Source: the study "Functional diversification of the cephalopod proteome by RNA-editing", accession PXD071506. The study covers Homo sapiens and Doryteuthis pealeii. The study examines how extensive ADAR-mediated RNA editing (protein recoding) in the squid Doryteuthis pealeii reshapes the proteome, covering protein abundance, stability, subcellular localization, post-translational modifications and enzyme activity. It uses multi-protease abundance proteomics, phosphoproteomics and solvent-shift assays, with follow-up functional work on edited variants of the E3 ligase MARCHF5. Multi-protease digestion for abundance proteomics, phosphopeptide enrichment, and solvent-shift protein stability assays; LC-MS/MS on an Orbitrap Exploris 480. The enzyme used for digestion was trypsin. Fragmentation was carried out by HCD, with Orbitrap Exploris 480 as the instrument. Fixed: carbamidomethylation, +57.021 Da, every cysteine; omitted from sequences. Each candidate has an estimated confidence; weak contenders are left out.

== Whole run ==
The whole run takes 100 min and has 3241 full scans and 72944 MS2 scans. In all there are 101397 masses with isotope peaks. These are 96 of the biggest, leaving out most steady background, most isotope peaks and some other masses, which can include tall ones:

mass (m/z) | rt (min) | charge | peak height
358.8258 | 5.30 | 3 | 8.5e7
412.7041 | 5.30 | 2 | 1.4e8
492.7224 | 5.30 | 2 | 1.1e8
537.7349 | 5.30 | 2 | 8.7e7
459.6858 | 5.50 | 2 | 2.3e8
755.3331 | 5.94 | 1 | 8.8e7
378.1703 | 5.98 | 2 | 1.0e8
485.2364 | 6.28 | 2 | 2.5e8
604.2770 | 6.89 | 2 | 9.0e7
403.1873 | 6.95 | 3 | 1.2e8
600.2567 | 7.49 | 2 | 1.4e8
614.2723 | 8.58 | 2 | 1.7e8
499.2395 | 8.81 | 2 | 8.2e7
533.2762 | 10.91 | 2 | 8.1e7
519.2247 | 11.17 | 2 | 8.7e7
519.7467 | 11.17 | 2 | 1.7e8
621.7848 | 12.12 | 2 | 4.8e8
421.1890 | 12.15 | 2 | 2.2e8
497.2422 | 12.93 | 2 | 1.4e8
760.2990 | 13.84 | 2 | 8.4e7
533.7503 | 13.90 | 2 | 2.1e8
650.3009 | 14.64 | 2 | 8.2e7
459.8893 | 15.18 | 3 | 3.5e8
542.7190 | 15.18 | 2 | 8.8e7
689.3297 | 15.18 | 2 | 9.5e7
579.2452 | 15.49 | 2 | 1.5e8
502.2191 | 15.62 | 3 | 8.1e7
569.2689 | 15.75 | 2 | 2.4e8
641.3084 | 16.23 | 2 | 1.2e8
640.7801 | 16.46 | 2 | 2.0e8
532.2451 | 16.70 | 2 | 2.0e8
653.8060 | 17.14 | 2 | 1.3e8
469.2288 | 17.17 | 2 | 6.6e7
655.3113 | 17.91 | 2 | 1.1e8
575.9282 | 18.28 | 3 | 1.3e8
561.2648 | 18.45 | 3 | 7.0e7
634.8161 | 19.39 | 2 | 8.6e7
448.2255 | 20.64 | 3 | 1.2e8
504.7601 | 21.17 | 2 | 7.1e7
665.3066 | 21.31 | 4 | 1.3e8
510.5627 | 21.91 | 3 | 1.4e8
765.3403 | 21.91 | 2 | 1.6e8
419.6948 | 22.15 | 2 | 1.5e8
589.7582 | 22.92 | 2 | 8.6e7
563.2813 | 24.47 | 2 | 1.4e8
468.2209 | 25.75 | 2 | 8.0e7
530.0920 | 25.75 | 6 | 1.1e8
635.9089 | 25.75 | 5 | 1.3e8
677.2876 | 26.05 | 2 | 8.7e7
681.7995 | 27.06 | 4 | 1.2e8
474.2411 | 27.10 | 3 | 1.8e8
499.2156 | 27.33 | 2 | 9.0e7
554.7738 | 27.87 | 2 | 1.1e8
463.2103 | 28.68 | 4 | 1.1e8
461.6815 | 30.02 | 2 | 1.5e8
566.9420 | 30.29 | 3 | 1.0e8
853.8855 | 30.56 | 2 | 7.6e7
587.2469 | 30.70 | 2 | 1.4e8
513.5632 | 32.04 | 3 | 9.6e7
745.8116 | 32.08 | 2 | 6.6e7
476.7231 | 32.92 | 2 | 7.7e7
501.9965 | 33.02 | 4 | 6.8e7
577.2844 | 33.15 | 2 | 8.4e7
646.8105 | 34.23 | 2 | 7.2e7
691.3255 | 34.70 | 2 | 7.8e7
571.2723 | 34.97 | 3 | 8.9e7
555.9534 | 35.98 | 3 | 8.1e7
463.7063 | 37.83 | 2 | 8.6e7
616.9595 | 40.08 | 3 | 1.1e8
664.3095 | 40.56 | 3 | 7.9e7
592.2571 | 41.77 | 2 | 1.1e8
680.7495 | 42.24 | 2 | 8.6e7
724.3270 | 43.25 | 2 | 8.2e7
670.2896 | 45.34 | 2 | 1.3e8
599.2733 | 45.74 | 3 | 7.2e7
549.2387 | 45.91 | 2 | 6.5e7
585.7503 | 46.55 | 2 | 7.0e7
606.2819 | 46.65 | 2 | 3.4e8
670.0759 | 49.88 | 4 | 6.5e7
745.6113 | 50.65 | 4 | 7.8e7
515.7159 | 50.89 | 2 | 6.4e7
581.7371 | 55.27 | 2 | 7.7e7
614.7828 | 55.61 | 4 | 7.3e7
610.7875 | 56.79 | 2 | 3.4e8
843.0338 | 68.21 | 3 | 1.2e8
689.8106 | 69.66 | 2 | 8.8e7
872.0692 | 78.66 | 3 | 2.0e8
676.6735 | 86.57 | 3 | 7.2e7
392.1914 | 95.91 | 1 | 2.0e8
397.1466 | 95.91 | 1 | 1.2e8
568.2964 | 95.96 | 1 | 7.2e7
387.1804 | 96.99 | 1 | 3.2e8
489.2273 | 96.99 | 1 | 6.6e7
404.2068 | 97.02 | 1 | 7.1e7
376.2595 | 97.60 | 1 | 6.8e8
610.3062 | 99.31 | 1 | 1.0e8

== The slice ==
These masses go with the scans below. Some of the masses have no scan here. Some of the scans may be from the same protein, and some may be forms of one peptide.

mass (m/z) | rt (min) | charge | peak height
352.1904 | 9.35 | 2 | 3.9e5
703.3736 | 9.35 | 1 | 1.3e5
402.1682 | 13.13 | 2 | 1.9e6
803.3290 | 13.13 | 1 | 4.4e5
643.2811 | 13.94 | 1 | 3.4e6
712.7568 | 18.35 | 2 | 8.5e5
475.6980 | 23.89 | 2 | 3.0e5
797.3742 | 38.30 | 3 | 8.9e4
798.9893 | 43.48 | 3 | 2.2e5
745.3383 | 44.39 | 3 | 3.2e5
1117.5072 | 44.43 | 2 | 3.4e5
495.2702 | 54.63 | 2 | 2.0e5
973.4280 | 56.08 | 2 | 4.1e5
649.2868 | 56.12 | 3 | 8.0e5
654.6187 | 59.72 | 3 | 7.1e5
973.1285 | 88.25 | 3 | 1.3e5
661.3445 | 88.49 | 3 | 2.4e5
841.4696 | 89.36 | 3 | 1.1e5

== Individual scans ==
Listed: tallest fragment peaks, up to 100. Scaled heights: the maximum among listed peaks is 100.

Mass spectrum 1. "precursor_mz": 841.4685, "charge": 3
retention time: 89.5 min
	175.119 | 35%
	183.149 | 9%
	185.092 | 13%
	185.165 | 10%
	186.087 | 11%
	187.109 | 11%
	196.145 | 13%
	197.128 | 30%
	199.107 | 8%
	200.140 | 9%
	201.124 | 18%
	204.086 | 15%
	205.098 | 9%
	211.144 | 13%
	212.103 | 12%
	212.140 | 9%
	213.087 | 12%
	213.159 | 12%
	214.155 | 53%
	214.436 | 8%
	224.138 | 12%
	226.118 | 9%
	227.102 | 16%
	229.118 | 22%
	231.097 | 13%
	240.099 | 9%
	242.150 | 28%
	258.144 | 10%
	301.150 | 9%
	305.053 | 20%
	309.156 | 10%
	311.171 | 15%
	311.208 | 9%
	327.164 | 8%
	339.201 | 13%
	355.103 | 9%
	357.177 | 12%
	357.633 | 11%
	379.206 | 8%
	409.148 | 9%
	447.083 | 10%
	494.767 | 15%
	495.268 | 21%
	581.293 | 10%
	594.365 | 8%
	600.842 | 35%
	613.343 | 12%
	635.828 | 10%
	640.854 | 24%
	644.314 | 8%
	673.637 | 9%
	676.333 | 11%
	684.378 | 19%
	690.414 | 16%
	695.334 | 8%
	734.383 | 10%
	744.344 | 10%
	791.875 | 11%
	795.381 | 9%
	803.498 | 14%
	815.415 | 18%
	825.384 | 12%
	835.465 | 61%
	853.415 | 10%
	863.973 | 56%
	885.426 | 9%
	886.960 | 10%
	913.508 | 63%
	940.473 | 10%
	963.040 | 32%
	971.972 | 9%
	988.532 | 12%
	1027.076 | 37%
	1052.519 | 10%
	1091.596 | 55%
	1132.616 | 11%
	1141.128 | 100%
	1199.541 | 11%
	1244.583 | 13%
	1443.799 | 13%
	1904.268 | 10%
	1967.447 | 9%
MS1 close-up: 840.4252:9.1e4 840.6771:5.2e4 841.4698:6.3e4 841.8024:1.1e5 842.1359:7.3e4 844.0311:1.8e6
Possible identities:
* QIVEQVVGARPNEAEVLSTILTR (confidence 0.90)
Annotated peaks:
175.12,y1
185.17,IV-28 internal
201.12,LS internal
212.10,PN internal
213.16,IV internal
214.16,a2
224.14,b2-18
229.12,VE internal
242.15,b2
357.18,VEQ internal
581.29,b5-17
690.41,y6
803.50,y7
835.47,y15(2+)
863.97,y16(2+)
913.51,y17(2+)
963.04,y18(2+)
1027.08,y19(2+)
1091.60,y20(2+)
1132.62,y21-17(2+)
1141.13,y21(2+)

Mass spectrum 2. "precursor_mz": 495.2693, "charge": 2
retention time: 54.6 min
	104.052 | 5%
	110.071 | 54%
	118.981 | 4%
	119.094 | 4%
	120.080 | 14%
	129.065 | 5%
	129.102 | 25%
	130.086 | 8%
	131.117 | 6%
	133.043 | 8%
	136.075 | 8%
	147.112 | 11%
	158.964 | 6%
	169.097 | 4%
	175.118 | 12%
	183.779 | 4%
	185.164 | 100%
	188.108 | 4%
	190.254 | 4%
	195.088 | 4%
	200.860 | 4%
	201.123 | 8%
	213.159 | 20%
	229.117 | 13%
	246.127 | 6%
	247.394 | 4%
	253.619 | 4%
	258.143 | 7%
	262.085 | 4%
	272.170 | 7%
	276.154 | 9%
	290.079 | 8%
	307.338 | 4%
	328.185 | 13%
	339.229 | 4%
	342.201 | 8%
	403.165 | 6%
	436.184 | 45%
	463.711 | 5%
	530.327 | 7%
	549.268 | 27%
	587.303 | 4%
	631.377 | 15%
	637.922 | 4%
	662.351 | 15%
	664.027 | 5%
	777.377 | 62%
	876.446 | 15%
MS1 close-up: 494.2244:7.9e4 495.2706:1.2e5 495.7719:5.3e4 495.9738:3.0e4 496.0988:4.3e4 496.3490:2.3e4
Possible identities:
* LVDIICEK (confidence 0.99)
Annotated peaks:
129.10,y1-18
130.09,y1-17
133.04,Imm-C(cam)
147.11,y1
185.16,a2
201.12,DI-28 internal
213.16,b2
229.12,DI internal
258.14,y2-18
262.09,CE-28 internal
276.15,y2
290.08,CE internal
328.19,b3
342.20,DII internal
403.17,ICE internal
436.18,y3
549.27,y4
662.35,y5
777.38,y6
876.45,y7

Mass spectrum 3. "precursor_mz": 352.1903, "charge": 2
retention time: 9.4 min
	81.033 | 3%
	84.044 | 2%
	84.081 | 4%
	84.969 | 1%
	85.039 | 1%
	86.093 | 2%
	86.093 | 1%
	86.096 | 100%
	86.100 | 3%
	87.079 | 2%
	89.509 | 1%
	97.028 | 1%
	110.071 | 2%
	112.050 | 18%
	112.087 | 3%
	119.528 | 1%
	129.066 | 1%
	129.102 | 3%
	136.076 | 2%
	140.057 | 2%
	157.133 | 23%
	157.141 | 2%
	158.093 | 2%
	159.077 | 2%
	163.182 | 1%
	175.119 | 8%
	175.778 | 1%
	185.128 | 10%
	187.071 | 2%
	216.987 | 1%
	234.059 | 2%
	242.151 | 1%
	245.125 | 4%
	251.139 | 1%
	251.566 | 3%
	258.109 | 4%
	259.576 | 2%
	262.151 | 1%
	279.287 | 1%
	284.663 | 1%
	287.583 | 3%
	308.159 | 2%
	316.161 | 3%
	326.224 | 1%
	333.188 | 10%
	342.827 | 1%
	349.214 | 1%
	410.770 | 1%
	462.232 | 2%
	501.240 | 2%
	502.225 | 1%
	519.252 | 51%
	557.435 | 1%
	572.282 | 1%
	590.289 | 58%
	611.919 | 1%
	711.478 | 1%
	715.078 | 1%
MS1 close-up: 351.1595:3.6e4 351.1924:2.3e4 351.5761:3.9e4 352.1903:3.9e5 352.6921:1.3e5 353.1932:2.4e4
Possible identities:
* IAGEASR (confidence 0.95)
Annotated peaks:
84.04,Imm-E-18
86.10,Imm-L/I
112.09,Imm-R-17
129.07,AG internal
157.13,a2
158.09,y1-17
159.08,AS internal
175.12,y1
185.13,b2
187.07,GE internal
242.15,b3
245.13,y2-17
258.11,AGE internal
262.15,y2
316.16,y3-17
333.19,y3
462.23,y4
501.24,y5-18
502.23,y5-17
519.25,y5
572.28,y6-18
590.29,y6

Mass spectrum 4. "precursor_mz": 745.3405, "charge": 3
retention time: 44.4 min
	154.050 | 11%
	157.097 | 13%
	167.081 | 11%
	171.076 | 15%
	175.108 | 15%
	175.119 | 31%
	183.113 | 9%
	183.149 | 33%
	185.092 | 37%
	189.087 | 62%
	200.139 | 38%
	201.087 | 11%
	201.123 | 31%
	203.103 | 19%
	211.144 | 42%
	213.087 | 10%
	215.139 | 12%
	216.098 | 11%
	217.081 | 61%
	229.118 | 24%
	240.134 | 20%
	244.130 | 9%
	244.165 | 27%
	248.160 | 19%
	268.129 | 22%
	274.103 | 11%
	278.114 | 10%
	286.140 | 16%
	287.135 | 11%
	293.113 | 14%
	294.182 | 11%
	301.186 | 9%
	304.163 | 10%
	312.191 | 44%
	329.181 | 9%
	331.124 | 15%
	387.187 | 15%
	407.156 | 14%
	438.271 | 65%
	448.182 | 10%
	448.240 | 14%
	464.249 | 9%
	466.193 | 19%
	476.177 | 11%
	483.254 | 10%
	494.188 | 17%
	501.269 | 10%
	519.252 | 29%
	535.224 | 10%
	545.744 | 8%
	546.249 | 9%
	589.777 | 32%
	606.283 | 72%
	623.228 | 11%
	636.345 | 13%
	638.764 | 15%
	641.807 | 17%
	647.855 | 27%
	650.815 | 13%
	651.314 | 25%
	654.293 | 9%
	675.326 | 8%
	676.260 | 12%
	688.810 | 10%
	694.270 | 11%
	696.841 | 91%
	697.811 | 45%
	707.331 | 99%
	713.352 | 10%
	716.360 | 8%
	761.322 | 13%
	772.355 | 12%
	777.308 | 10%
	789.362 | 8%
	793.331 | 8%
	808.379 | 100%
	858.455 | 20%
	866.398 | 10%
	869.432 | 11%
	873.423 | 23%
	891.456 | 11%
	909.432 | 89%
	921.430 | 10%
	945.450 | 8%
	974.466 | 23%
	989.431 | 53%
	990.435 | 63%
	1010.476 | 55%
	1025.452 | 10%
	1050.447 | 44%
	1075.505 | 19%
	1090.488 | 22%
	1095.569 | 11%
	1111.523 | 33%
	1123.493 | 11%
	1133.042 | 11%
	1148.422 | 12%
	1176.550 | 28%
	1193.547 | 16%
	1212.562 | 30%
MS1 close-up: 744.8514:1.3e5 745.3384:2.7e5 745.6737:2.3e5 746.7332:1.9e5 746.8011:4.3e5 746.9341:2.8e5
Possible identities:
* SEGGYEATGGITTTTTTSSQER (confidence 0.99)
Annotated peaks:
175.12,y1
189.09,a2
216.10,TGG internal
217.08,b2
274.10,b3
278.11,GGY internal
287.14,y2-17
304.16,y2
329.18,TGGI internal
331.12,b4
407.16,EGGY internal
466.19,a5
476.18,b5-18
494.19,b5
519.25,y4
606.28,y5
623.23,b6
676.26,b7-18
694.27,b7
707.33,y6
777.31,b8-18
808.38,y7
909.43,y8
1010.48,y9
1111.52,y10
1123.49,b12
1212.56,y11

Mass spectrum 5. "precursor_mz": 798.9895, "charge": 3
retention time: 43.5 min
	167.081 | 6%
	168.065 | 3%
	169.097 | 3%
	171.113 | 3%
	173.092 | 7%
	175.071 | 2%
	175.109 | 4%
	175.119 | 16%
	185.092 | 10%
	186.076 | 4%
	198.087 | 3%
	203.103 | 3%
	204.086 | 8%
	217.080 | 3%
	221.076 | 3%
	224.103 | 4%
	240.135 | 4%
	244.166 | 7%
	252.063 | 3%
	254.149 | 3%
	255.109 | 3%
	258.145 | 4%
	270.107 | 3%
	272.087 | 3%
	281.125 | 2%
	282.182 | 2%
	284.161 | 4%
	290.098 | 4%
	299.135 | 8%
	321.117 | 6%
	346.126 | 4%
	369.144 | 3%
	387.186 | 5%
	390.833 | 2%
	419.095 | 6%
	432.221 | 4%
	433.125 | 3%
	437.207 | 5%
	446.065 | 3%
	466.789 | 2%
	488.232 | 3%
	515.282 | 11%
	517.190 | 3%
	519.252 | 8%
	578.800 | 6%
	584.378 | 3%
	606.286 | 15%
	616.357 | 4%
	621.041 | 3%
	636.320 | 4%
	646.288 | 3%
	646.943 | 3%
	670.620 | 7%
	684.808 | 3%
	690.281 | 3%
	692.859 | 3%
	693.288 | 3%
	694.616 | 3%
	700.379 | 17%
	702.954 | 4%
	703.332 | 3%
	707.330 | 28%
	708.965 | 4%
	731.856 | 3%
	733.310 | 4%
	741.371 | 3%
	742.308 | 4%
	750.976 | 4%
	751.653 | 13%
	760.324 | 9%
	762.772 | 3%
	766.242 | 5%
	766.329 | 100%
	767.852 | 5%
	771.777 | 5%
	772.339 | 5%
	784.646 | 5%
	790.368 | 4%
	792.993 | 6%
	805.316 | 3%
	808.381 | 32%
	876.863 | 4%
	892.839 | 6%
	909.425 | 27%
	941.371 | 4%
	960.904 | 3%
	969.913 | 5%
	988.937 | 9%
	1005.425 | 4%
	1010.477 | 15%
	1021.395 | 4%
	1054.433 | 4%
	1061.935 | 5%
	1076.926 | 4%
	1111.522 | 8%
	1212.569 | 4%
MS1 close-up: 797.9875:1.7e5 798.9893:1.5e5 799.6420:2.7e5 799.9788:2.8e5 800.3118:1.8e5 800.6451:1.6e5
Possible identities:
* SEGGY[Phospho]EAT[Phospho]GGITTTTTTSSQER with an M+1 precursor (confidence 0.55)
* S[Phospho]EGGY[Phospho]EATGGITTTTTTSSQER with an M+1 precursor (confidence 0.15)
* SEGGY[Phospho]EATGGIT[Phospho]TTTTTSSQER with an M+1 precursor (confidence 0.10)
* S[Phospho]EGGYEAT[Phospho]GGITTTTTTSSQER with an M+1 precursor (confidence 0.05)
Annotated peaks for the first candidate:
175.12,y1
217.08,b2
432.22,y3
519.25,y4
606.29,y5
707.33,y6
790.37,y7-18
808.38,y7
909.43,y8
1010.48,y9
1111.52,y10
1212.57,y11

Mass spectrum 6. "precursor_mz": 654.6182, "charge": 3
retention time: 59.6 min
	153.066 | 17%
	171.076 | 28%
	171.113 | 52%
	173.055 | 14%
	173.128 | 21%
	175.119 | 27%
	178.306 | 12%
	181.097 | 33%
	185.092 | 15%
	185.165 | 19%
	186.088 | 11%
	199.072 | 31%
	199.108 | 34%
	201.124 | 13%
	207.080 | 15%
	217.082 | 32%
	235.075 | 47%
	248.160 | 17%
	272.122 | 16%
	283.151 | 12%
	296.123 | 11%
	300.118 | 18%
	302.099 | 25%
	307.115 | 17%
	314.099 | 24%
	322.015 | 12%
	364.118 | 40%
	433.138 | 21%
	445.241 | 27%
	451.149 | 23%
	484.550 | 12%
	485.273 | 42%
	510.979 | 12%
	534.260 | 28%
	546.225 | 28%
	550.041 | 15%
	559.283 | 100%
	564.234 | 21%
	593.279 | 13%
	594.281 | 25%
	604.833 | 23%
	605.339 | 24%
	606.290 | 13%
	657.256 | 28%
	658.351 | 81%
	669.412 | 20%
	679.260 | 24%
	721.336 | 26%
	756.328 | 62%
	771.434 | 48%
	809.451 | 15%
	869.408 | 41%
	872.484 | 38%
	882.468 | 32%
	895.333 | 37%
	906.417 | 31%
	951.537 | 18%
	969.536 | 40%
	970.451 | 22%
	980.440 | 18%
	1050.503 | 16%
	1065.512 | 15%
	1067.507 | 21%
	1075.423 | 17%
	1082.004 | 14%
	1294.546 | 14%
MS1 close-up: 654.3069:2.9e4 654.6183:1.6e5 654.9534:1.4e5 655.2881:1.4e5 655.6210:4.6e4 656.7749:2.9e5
Possible identities:
* M[Oxidation]SESLDTDPTLVNS[Phospho]QTK (confidence 0.80)
* M[Oxidation]SESLDTDPTLVNSQT[Phospho]K (confidence 0.20)
Annotated peaks for the first candidate:
171.08,b2-64
171.11,PT-28 internal
173.13,SL-28 internal
181.10,PT-18 internal
199.07,SE-18 internal
199.11,PT internal
201.12,SL internal
207.08,a2
217.08,SE internal
235.08,b2
248.16,y2
300.12,b3-64
364.12,b3
433.14,b4-18
445.24,y4-98
451.15,b4
485.27,y9-98(2+)
534.26,y9(2+)
546.23,b5-18
559.28,y5-98
564.23,b5
657.26,y5
658.35,y6-98
679.26,b6
756.33,y6
771.43,y7-98
869.41,y7
872.48,y8-98
895.33,b8
969.54,y9-98
970.45,y8
1067.51,y9
1075.42,b10-18

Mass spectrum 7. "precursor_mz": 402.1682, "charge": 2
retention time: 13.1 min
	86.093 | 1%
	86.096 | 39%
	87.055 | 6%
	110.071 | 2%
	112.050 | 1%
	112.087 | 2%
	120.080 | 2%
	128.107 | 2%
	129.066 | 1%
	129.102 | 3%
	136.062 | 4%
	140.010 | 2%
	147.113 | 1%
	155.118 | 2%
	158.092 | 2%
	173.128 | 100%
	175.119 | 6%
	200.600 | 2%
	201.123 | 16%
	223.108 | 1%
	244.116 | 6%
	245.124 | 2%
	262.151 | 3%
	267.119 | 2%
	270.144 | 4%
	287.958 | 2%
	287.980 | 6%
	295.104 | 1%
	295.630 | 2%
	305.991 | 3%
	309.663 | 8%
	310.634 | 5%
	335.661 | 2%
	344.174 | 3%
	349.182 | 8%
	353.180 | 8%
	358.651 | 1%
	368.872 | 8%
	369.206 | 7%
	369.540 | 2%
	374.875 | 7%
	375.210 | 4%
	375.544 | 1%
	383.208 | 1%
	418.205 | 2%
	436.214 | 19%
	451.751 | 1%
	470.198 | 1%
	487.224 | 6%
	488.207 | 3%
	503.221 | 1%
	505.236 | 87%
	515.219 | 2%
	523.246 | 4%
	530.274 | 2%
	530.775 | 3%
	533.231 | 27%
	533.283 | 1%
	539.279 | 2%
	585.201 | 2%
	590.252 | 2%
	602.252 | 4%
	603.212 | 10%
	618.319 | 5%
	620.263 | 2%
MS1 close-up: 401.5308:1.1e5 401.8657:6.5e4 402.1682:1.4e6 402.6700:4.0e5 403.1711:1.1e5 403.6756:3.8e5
Possible identities:
* SLS[Phospho]SSSR (confidence 0.98)
Annotated peaks:
86.10,Imm-L/I
112.09,Imm-R-17
158.09,y1-17
173.13,a2
175.12,y1
201.12,b2
245.12,y2-17
262.15,y2
270.14,b3-98
309.66,y6-98(2+)
349.18,y3
353.18,precursor-98(2+)
358.65,y6(2+)
418.21,y4-18
436.21,y4
505.24,y5-98
585.20,y5-18
603.21,y5
618.32,y6-98

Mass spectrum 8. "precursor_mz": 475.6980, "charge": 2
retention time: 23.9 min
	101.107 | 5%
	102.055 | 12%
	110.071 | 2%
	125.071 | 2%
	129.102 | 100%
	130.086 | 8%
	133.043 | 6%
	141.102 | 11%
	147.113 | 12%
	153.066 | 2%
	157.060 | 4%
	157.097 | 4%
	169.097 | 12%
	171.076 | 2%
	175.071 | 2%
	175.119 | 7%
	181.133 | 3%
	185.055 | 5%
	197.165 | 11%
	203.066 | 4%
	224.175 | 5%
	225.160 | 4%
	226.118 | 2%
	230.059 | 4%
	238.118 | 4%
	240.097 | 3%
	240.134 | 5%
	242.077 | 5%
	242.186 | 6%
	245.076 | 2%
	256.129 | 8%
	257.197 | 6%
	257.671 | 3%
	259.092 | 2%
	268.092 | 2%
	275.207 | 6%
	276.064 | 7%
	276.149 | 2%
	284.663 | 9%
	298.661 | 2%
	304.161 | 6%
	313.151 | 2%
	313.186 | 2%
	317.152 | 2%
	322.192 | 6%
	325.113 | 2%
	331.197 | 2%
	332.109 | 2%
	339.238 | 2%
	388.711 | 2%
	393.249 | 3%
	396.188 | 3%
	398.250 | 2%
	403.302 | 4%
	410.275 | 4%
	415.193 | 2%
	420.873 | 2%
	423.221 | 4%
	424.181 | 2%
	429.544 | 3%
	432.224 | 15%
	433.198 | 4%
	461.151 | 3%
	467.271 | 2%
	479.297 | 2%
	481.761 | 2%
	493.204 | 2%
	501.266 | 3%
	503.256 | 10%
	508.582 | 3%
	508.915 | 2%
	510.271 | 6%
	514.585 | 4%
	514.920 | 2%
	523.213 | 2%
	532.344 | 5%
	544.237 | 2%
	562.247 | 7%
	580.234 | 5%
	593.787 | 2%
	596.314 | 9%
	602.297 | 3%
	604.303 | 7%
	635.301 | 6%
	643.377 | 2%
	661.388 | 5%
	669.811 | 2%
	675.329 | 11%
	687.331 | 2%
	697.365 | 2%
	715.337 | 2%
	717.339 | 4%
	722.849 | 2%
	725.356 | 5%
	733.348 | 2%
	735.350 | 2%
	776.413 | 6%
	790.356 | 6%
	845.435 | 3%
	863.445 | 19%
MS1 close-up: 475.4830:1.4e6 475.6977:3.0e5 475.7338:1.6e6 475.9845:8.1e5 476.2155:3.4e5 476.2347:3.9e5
Possible identities:
* CDLEEER (confidence 0.90)
Annotated peaks:
102.06,Imm-E
133.04,a1
175.12,y1
276.06,b2
304.16,y2
415.19,y3-18
433.20,y3
544.24,y4-18
562.25,y4
675.33,y5
790.36,y6

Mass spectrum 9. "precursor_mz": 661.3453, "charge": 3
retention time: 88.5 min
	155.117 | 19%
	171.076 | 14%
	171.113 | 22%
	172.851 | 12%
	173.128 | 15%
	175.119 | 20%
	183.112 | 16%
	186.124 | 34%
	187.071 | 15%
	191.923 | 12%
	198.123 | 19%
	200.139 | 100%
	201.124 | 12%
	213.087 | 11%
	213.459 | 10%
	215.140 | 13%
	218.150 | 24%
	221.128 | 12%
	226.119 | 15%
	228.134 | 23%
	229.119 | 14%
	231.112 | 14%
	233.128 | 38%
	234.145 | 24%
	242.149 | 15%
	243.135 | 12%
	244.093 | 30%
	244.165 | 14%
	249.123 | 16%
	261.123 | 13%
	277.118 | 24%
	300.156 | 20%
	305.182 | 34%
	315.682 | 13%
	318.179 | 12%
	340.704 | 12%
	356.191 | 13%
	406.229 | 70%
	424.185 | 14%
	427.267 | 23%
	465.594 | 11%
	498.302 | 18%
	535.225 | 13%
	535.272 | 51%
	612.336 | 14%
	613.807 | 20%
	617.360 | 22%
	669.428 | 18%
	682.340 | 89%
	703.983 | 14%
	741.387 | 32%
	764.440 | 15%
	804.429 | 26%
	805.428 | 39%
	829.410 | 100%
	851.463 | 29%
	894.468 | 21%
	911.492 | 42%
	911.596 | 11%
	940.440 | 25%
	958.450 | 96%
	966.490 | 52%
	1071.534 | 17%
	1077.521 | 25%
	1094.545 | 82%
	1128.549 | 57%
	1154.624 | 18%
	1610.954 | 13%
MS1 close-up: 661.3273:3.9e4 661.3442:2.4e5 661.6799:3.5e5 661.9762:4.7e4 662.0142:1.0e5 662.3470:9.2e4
Possible identities:
* GKQLADQLGLEFFETSAK (confidence 0.99)
Annotated peaks:
171.11,LG internal
186.12,b2
187.07,AD internal
200.14,y2-18
201.12,y2-17
215.14,LE-28 internal
218.15,y2
242.15,QL internal
243.14,LE internal
244.09,DQ internal
249.12,EF-28 internal
277.12,EF internal
300.16,LAD internal
305.18,y3
406.23,y4
424.19,EFF internal
427.27,b4
498.30,b5
535.27,y5
682.34,y6
741.39,b7
829.41,y7
894.47,b9-17
911.49,b9
940.44,y8-18
958.45,y8
1071.53,y9
1128.55,y10

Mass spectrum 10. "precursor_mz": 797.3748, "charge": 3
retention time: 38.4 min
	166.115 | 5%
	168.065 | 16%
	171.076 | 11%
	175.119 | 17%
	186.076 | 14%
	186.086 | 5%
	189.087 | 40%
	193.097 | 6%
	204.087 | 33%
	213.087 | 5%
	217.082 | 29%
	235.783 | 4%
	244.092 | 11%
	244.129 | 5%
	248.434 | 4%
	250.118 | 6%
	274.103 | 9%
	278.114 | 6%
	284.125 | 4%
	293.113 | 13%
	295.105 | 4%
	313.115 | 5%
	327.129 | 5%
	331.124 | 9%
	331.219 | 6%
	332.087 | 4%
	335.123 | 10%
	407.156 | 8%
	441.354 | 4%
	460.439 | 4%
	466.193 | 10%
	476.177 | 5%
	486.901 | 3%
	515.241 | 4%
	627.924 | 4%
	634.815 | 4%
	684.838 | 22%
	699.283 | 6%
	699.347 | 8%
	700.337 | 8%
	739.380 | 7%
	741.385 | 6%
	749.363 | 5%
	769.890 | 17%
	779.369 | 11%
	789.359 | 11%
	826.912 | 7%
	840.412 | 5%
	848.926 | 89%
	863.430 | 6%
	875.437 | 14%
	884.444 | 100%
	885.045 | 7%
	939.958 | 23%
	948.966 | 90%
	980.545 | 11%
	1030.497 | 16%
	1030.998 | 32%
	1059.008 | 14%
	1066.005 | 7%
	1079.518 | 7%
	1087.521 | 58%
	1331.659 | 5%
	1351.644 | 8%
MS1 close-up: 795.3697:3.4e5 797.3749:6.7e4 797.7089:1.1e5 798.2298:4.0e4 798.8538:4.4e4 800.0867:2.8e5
Compared with scan 4, this peptide measures about 156.10 Da heavier. Recurring here: that scan's b2, b3, b4 and y1. Shifted by that mass: scan 4's y6 to 863.43 (y7 here).
Possible identities:
* SEGGYEATGGITTTTTTSSQERR (confidence 0.99)
Annotated peaks:
166.12,y2(2+)
175.12,y1
189.09,a2
217.08,b2
244.09,EGG internal
274.10,b3
278.11,GGY internal
293.11,YE internal
313.12,b4-18
331.12,b4
331.22,y2
407.16,EGGY internal
476.18,b5-18
684.84,y12(2+)
741.39,y13(2+)
769.89,y14(2+)
840.41,y16-17(2+)
848.93,y16(2+)
863.43,y7
875.44,y17-18(2+)
884.44,y17(2+)
939.96,y18-18(2+)
948.97,y18(2+)
1030.50,y19(2+)
1031.00,y19(2+) iso1
1059.01,y20(2+)
1087.52,y21(2+)
1351.64,y12-17

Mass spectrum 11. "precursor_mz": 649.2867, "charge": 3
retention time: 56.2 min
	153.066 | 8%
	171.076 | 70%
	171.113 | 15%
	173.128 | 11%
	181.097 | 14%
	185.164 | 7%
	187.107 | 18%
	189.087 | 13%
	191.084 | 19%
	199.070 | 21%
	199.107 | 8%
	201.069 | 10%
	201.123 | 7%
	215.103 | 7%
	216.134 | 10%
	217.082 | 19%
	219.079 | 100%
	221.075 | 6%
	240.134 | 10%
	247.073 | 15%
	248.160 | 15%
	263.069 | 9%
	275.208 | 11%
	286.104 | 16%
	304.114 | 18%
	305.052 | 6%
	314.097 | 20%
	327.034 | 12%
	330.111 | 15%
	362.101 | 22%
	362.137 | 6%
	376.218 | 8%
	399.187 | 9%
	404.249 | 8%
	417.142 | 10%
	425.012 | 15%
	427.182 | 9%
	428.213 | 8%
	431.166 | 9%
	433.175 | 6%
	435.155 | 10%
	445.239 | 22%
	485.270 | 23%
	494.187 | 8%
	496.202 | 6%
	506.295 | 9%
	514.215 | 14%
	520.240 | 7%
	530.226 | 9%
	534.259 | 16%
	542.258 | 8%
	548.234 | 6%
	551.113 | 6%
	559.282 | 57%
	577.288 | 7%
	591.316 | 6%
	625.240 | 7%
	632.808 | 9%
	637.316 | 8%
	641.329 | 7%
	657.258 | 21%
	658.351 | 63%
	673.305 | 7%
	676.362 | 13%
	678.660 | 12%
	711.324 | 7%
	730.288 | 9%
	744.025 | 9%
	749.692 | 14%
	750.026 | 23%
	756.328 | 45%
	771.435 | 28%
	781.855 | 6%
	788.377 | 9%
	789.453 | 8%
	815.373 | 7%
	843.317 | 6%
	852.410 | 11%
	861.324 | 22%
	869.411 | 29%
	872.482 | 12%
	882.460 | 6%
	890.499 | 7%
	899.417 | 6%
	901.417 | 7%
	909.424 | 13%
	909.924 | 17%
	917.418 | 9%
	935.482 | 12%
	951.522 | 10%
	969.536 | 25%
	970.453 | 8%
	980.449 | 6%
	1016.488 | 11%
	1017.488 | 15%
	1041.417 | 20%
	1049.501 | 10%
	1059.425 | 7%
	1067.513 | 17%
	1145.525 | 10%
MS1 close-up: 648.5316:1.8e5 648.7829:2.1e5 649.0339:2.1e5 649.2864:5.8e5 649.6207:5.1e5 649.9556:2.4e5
Possible identities:
* MSESLDTDPTLVNS[Phospho]QTK (confidence 0.95)
Annotated peaks:
171.11,PT-28 internal
173.13,SL-28 internal
181.10,PT-18 internal
189.09,SE-28 internal
191.08,a2
199.07,SE-18 internal
199.11,PT internal
201.07,b2-18
201.12,SL internal
217.08,SE internal
219.08,b2
248.16,y2
286.10,SES-18 internal
304.11,SES internal
330.11,b3-18
376.22,y3
417.14,b4-18
435.16,b4
445.24,y4-98
485.27,y9-98(2+)
520.24,a5
530.23,b5-18
534.26,y9(2+)
548.23,b5
559.28,y5-98
657.26,y5
658.35,y6-98
756.33,y6
771.44,y7-98
861.32,b8-18
869.41,y7
872.48,y8-98
969.54,y9-98
970.45,y8
1049.50,y9-18
1059.43,b10-18
1067.51,y9

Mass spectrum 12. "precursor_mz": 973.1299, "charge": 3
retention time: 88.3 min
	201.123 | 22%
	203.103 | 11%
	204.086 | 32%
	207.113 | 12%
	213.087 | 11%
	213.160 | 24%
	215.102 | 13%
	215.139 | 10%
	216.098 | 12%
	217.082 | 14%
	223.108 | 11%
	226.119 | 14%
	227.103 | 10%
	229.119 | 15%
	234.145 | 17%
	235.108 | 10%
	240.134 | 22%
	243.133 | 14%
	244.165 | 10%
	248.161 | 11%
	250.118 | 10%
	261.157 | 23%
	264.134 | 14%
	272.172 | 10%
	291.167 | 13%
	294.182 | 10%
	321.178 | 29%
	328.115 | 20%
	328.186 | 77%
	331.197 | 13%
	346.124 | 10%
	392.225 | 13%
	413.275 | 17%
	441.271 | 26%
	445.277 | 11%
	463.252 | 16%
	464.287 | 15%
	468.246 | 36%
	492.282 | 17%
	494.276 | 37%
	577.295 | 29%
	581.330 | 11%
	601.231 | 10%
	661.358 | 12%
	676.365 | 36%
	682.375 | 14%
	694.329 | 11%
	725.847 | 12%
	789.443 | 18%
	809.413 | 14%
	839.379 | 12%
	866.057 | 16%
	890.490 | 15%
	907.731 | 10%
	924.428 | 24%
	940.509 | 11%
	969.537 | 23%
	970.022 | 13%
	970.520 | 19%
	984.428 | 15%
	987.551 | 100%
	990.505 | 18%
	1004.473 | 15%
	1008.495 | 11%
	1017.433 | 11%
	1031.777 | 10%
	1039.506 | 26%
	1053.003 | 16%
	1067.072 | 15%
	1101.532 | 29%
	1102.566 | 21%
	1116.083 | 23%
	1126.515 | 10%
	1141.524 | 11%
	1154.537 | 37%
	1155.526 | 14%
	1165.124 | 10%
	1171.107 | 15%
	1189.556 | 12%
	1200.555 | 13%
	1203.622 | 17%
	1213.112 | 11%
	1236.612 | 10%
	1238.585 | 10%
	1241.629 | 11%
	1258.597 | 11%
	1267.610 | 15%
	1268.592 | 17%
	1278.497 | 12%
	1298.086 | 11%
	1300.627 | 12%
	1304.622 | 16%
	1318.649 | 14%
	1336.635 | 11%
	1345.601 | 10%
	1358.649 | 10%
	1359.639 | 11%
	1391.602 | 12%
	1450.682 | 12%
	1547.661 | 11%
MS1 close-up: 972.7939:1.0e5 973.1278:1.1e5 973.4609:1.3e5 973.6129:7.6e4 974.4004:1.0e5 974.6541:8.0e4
Possible identities:
* LVDIICEKMS[Phospho]ESLDTDPTLVNSQTK with an M+1 precursor (confidence 0.70)
* LVDIICEKMSES[Phospho]LDTDPTLVNSQTK with an M+1 precursor (confidence 0.30)
Annotated peaks for the first candidate:
213.16,b2
248.16,y2
328.19,b3
413.28,a4
441.27,b4
463.25,y4
494.28,y9(2+)
577.30,y5
676.37,y6
694.33,b12-98(2+)
789.44,y7
890.49,y8
969.54,y9-18
970.52,y9-17
987.55,y9
1053.00,y19-98(2+)
1102.57,b9
1189.56,y21-98(2+)
1203.62,y11
1300.63,b11-98
1318.65,y12
1336.64,b24-98(2+)

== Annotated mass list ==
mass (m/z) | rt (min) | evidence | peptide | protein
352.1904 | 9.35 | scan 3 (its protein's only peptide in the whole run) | IAGEASR | H2BC5 (or a close relative) (rests on one peptide)
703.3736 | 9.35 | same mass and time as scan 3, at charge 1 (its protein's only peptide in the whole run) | IAGEASR | H2BC5 (or a close relative) (rests on one peptide)
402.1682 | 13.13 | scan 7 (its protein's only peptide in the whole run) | SLS[Phospho]SSSR | SH2D4A (rests on one peptide)
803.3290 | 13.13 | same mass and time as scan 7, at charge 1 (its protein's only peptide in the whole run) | SLS[Phospho]SSSR | SH2D4A (rests on one peptide)
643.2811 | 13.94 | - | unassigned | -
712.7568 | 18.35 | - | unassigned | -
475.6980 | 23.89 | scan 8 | CDLEEER | Rab3 (Q25389)
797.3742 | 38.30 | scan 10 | SEGGYEATGGITTTTTTSSQERR | 60 kDa neurofilament protein (Q01240)
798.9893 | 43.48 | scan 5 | SEGGY[Phospho]EAT[Phospho]GGITTTTTTSSQER with an M+1 precursor (site uncertain) | 60 kDa neurofilament protein (Q01240)
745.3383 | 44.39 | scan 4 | SEGGYEATGGITTTTTTSSQER | 60 kDa neurofilament protein (Q01240)
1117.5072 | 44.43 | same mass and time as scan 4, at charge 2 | SEGGYEATGGITTTTTTSSQER | 60 kDa neurofilament protein (Q01240)
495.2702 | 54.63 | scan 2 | LVDIICEK | Rab3 (Q25389)
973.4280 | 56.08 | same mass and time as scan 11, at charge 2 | MSESLDTDPTLVNS[Phospho]QTK | Rab3 (Q25389)
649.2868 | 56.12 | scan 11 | MSESLDTDPTLVNS[Phospho]QTK | Rab3 (Q25389)
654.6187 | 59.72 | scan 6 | M[Oxidation]SESLDTDPTLVNS[Phospho]QTK (site uncertain) | Rab3 (Q25389)
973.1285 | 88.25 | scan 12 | LVDIICEKMS[Phospho]ESLDTDPTLVNSQTK with an M+1 precursor (site uncertain) | Rab3 (Q25389)
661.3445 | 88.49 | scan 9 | GKQLADQLGLEFFETSAK | Rab3 (Q25389)
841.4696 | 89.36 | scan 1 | QIVEQVVGARPNEAEVLSTILTR | 60 kDa neurofilament protein (Q01240)

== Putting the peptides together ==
- Scans 1, 4, 5 and 10: 3 peptides of 60 kDa neurofilament protein (Q01240, Doryteuthis pealeii). These scans cover residues 453-498 of its 511 residues.
- Scans 2, 6, 8, 9, 11 and 12: 5 peptides of Rab3 (Q25389, Doryteuthis pealeii). These scans cover residues 136-142, 149-166 and 178-202 of its 220 residues.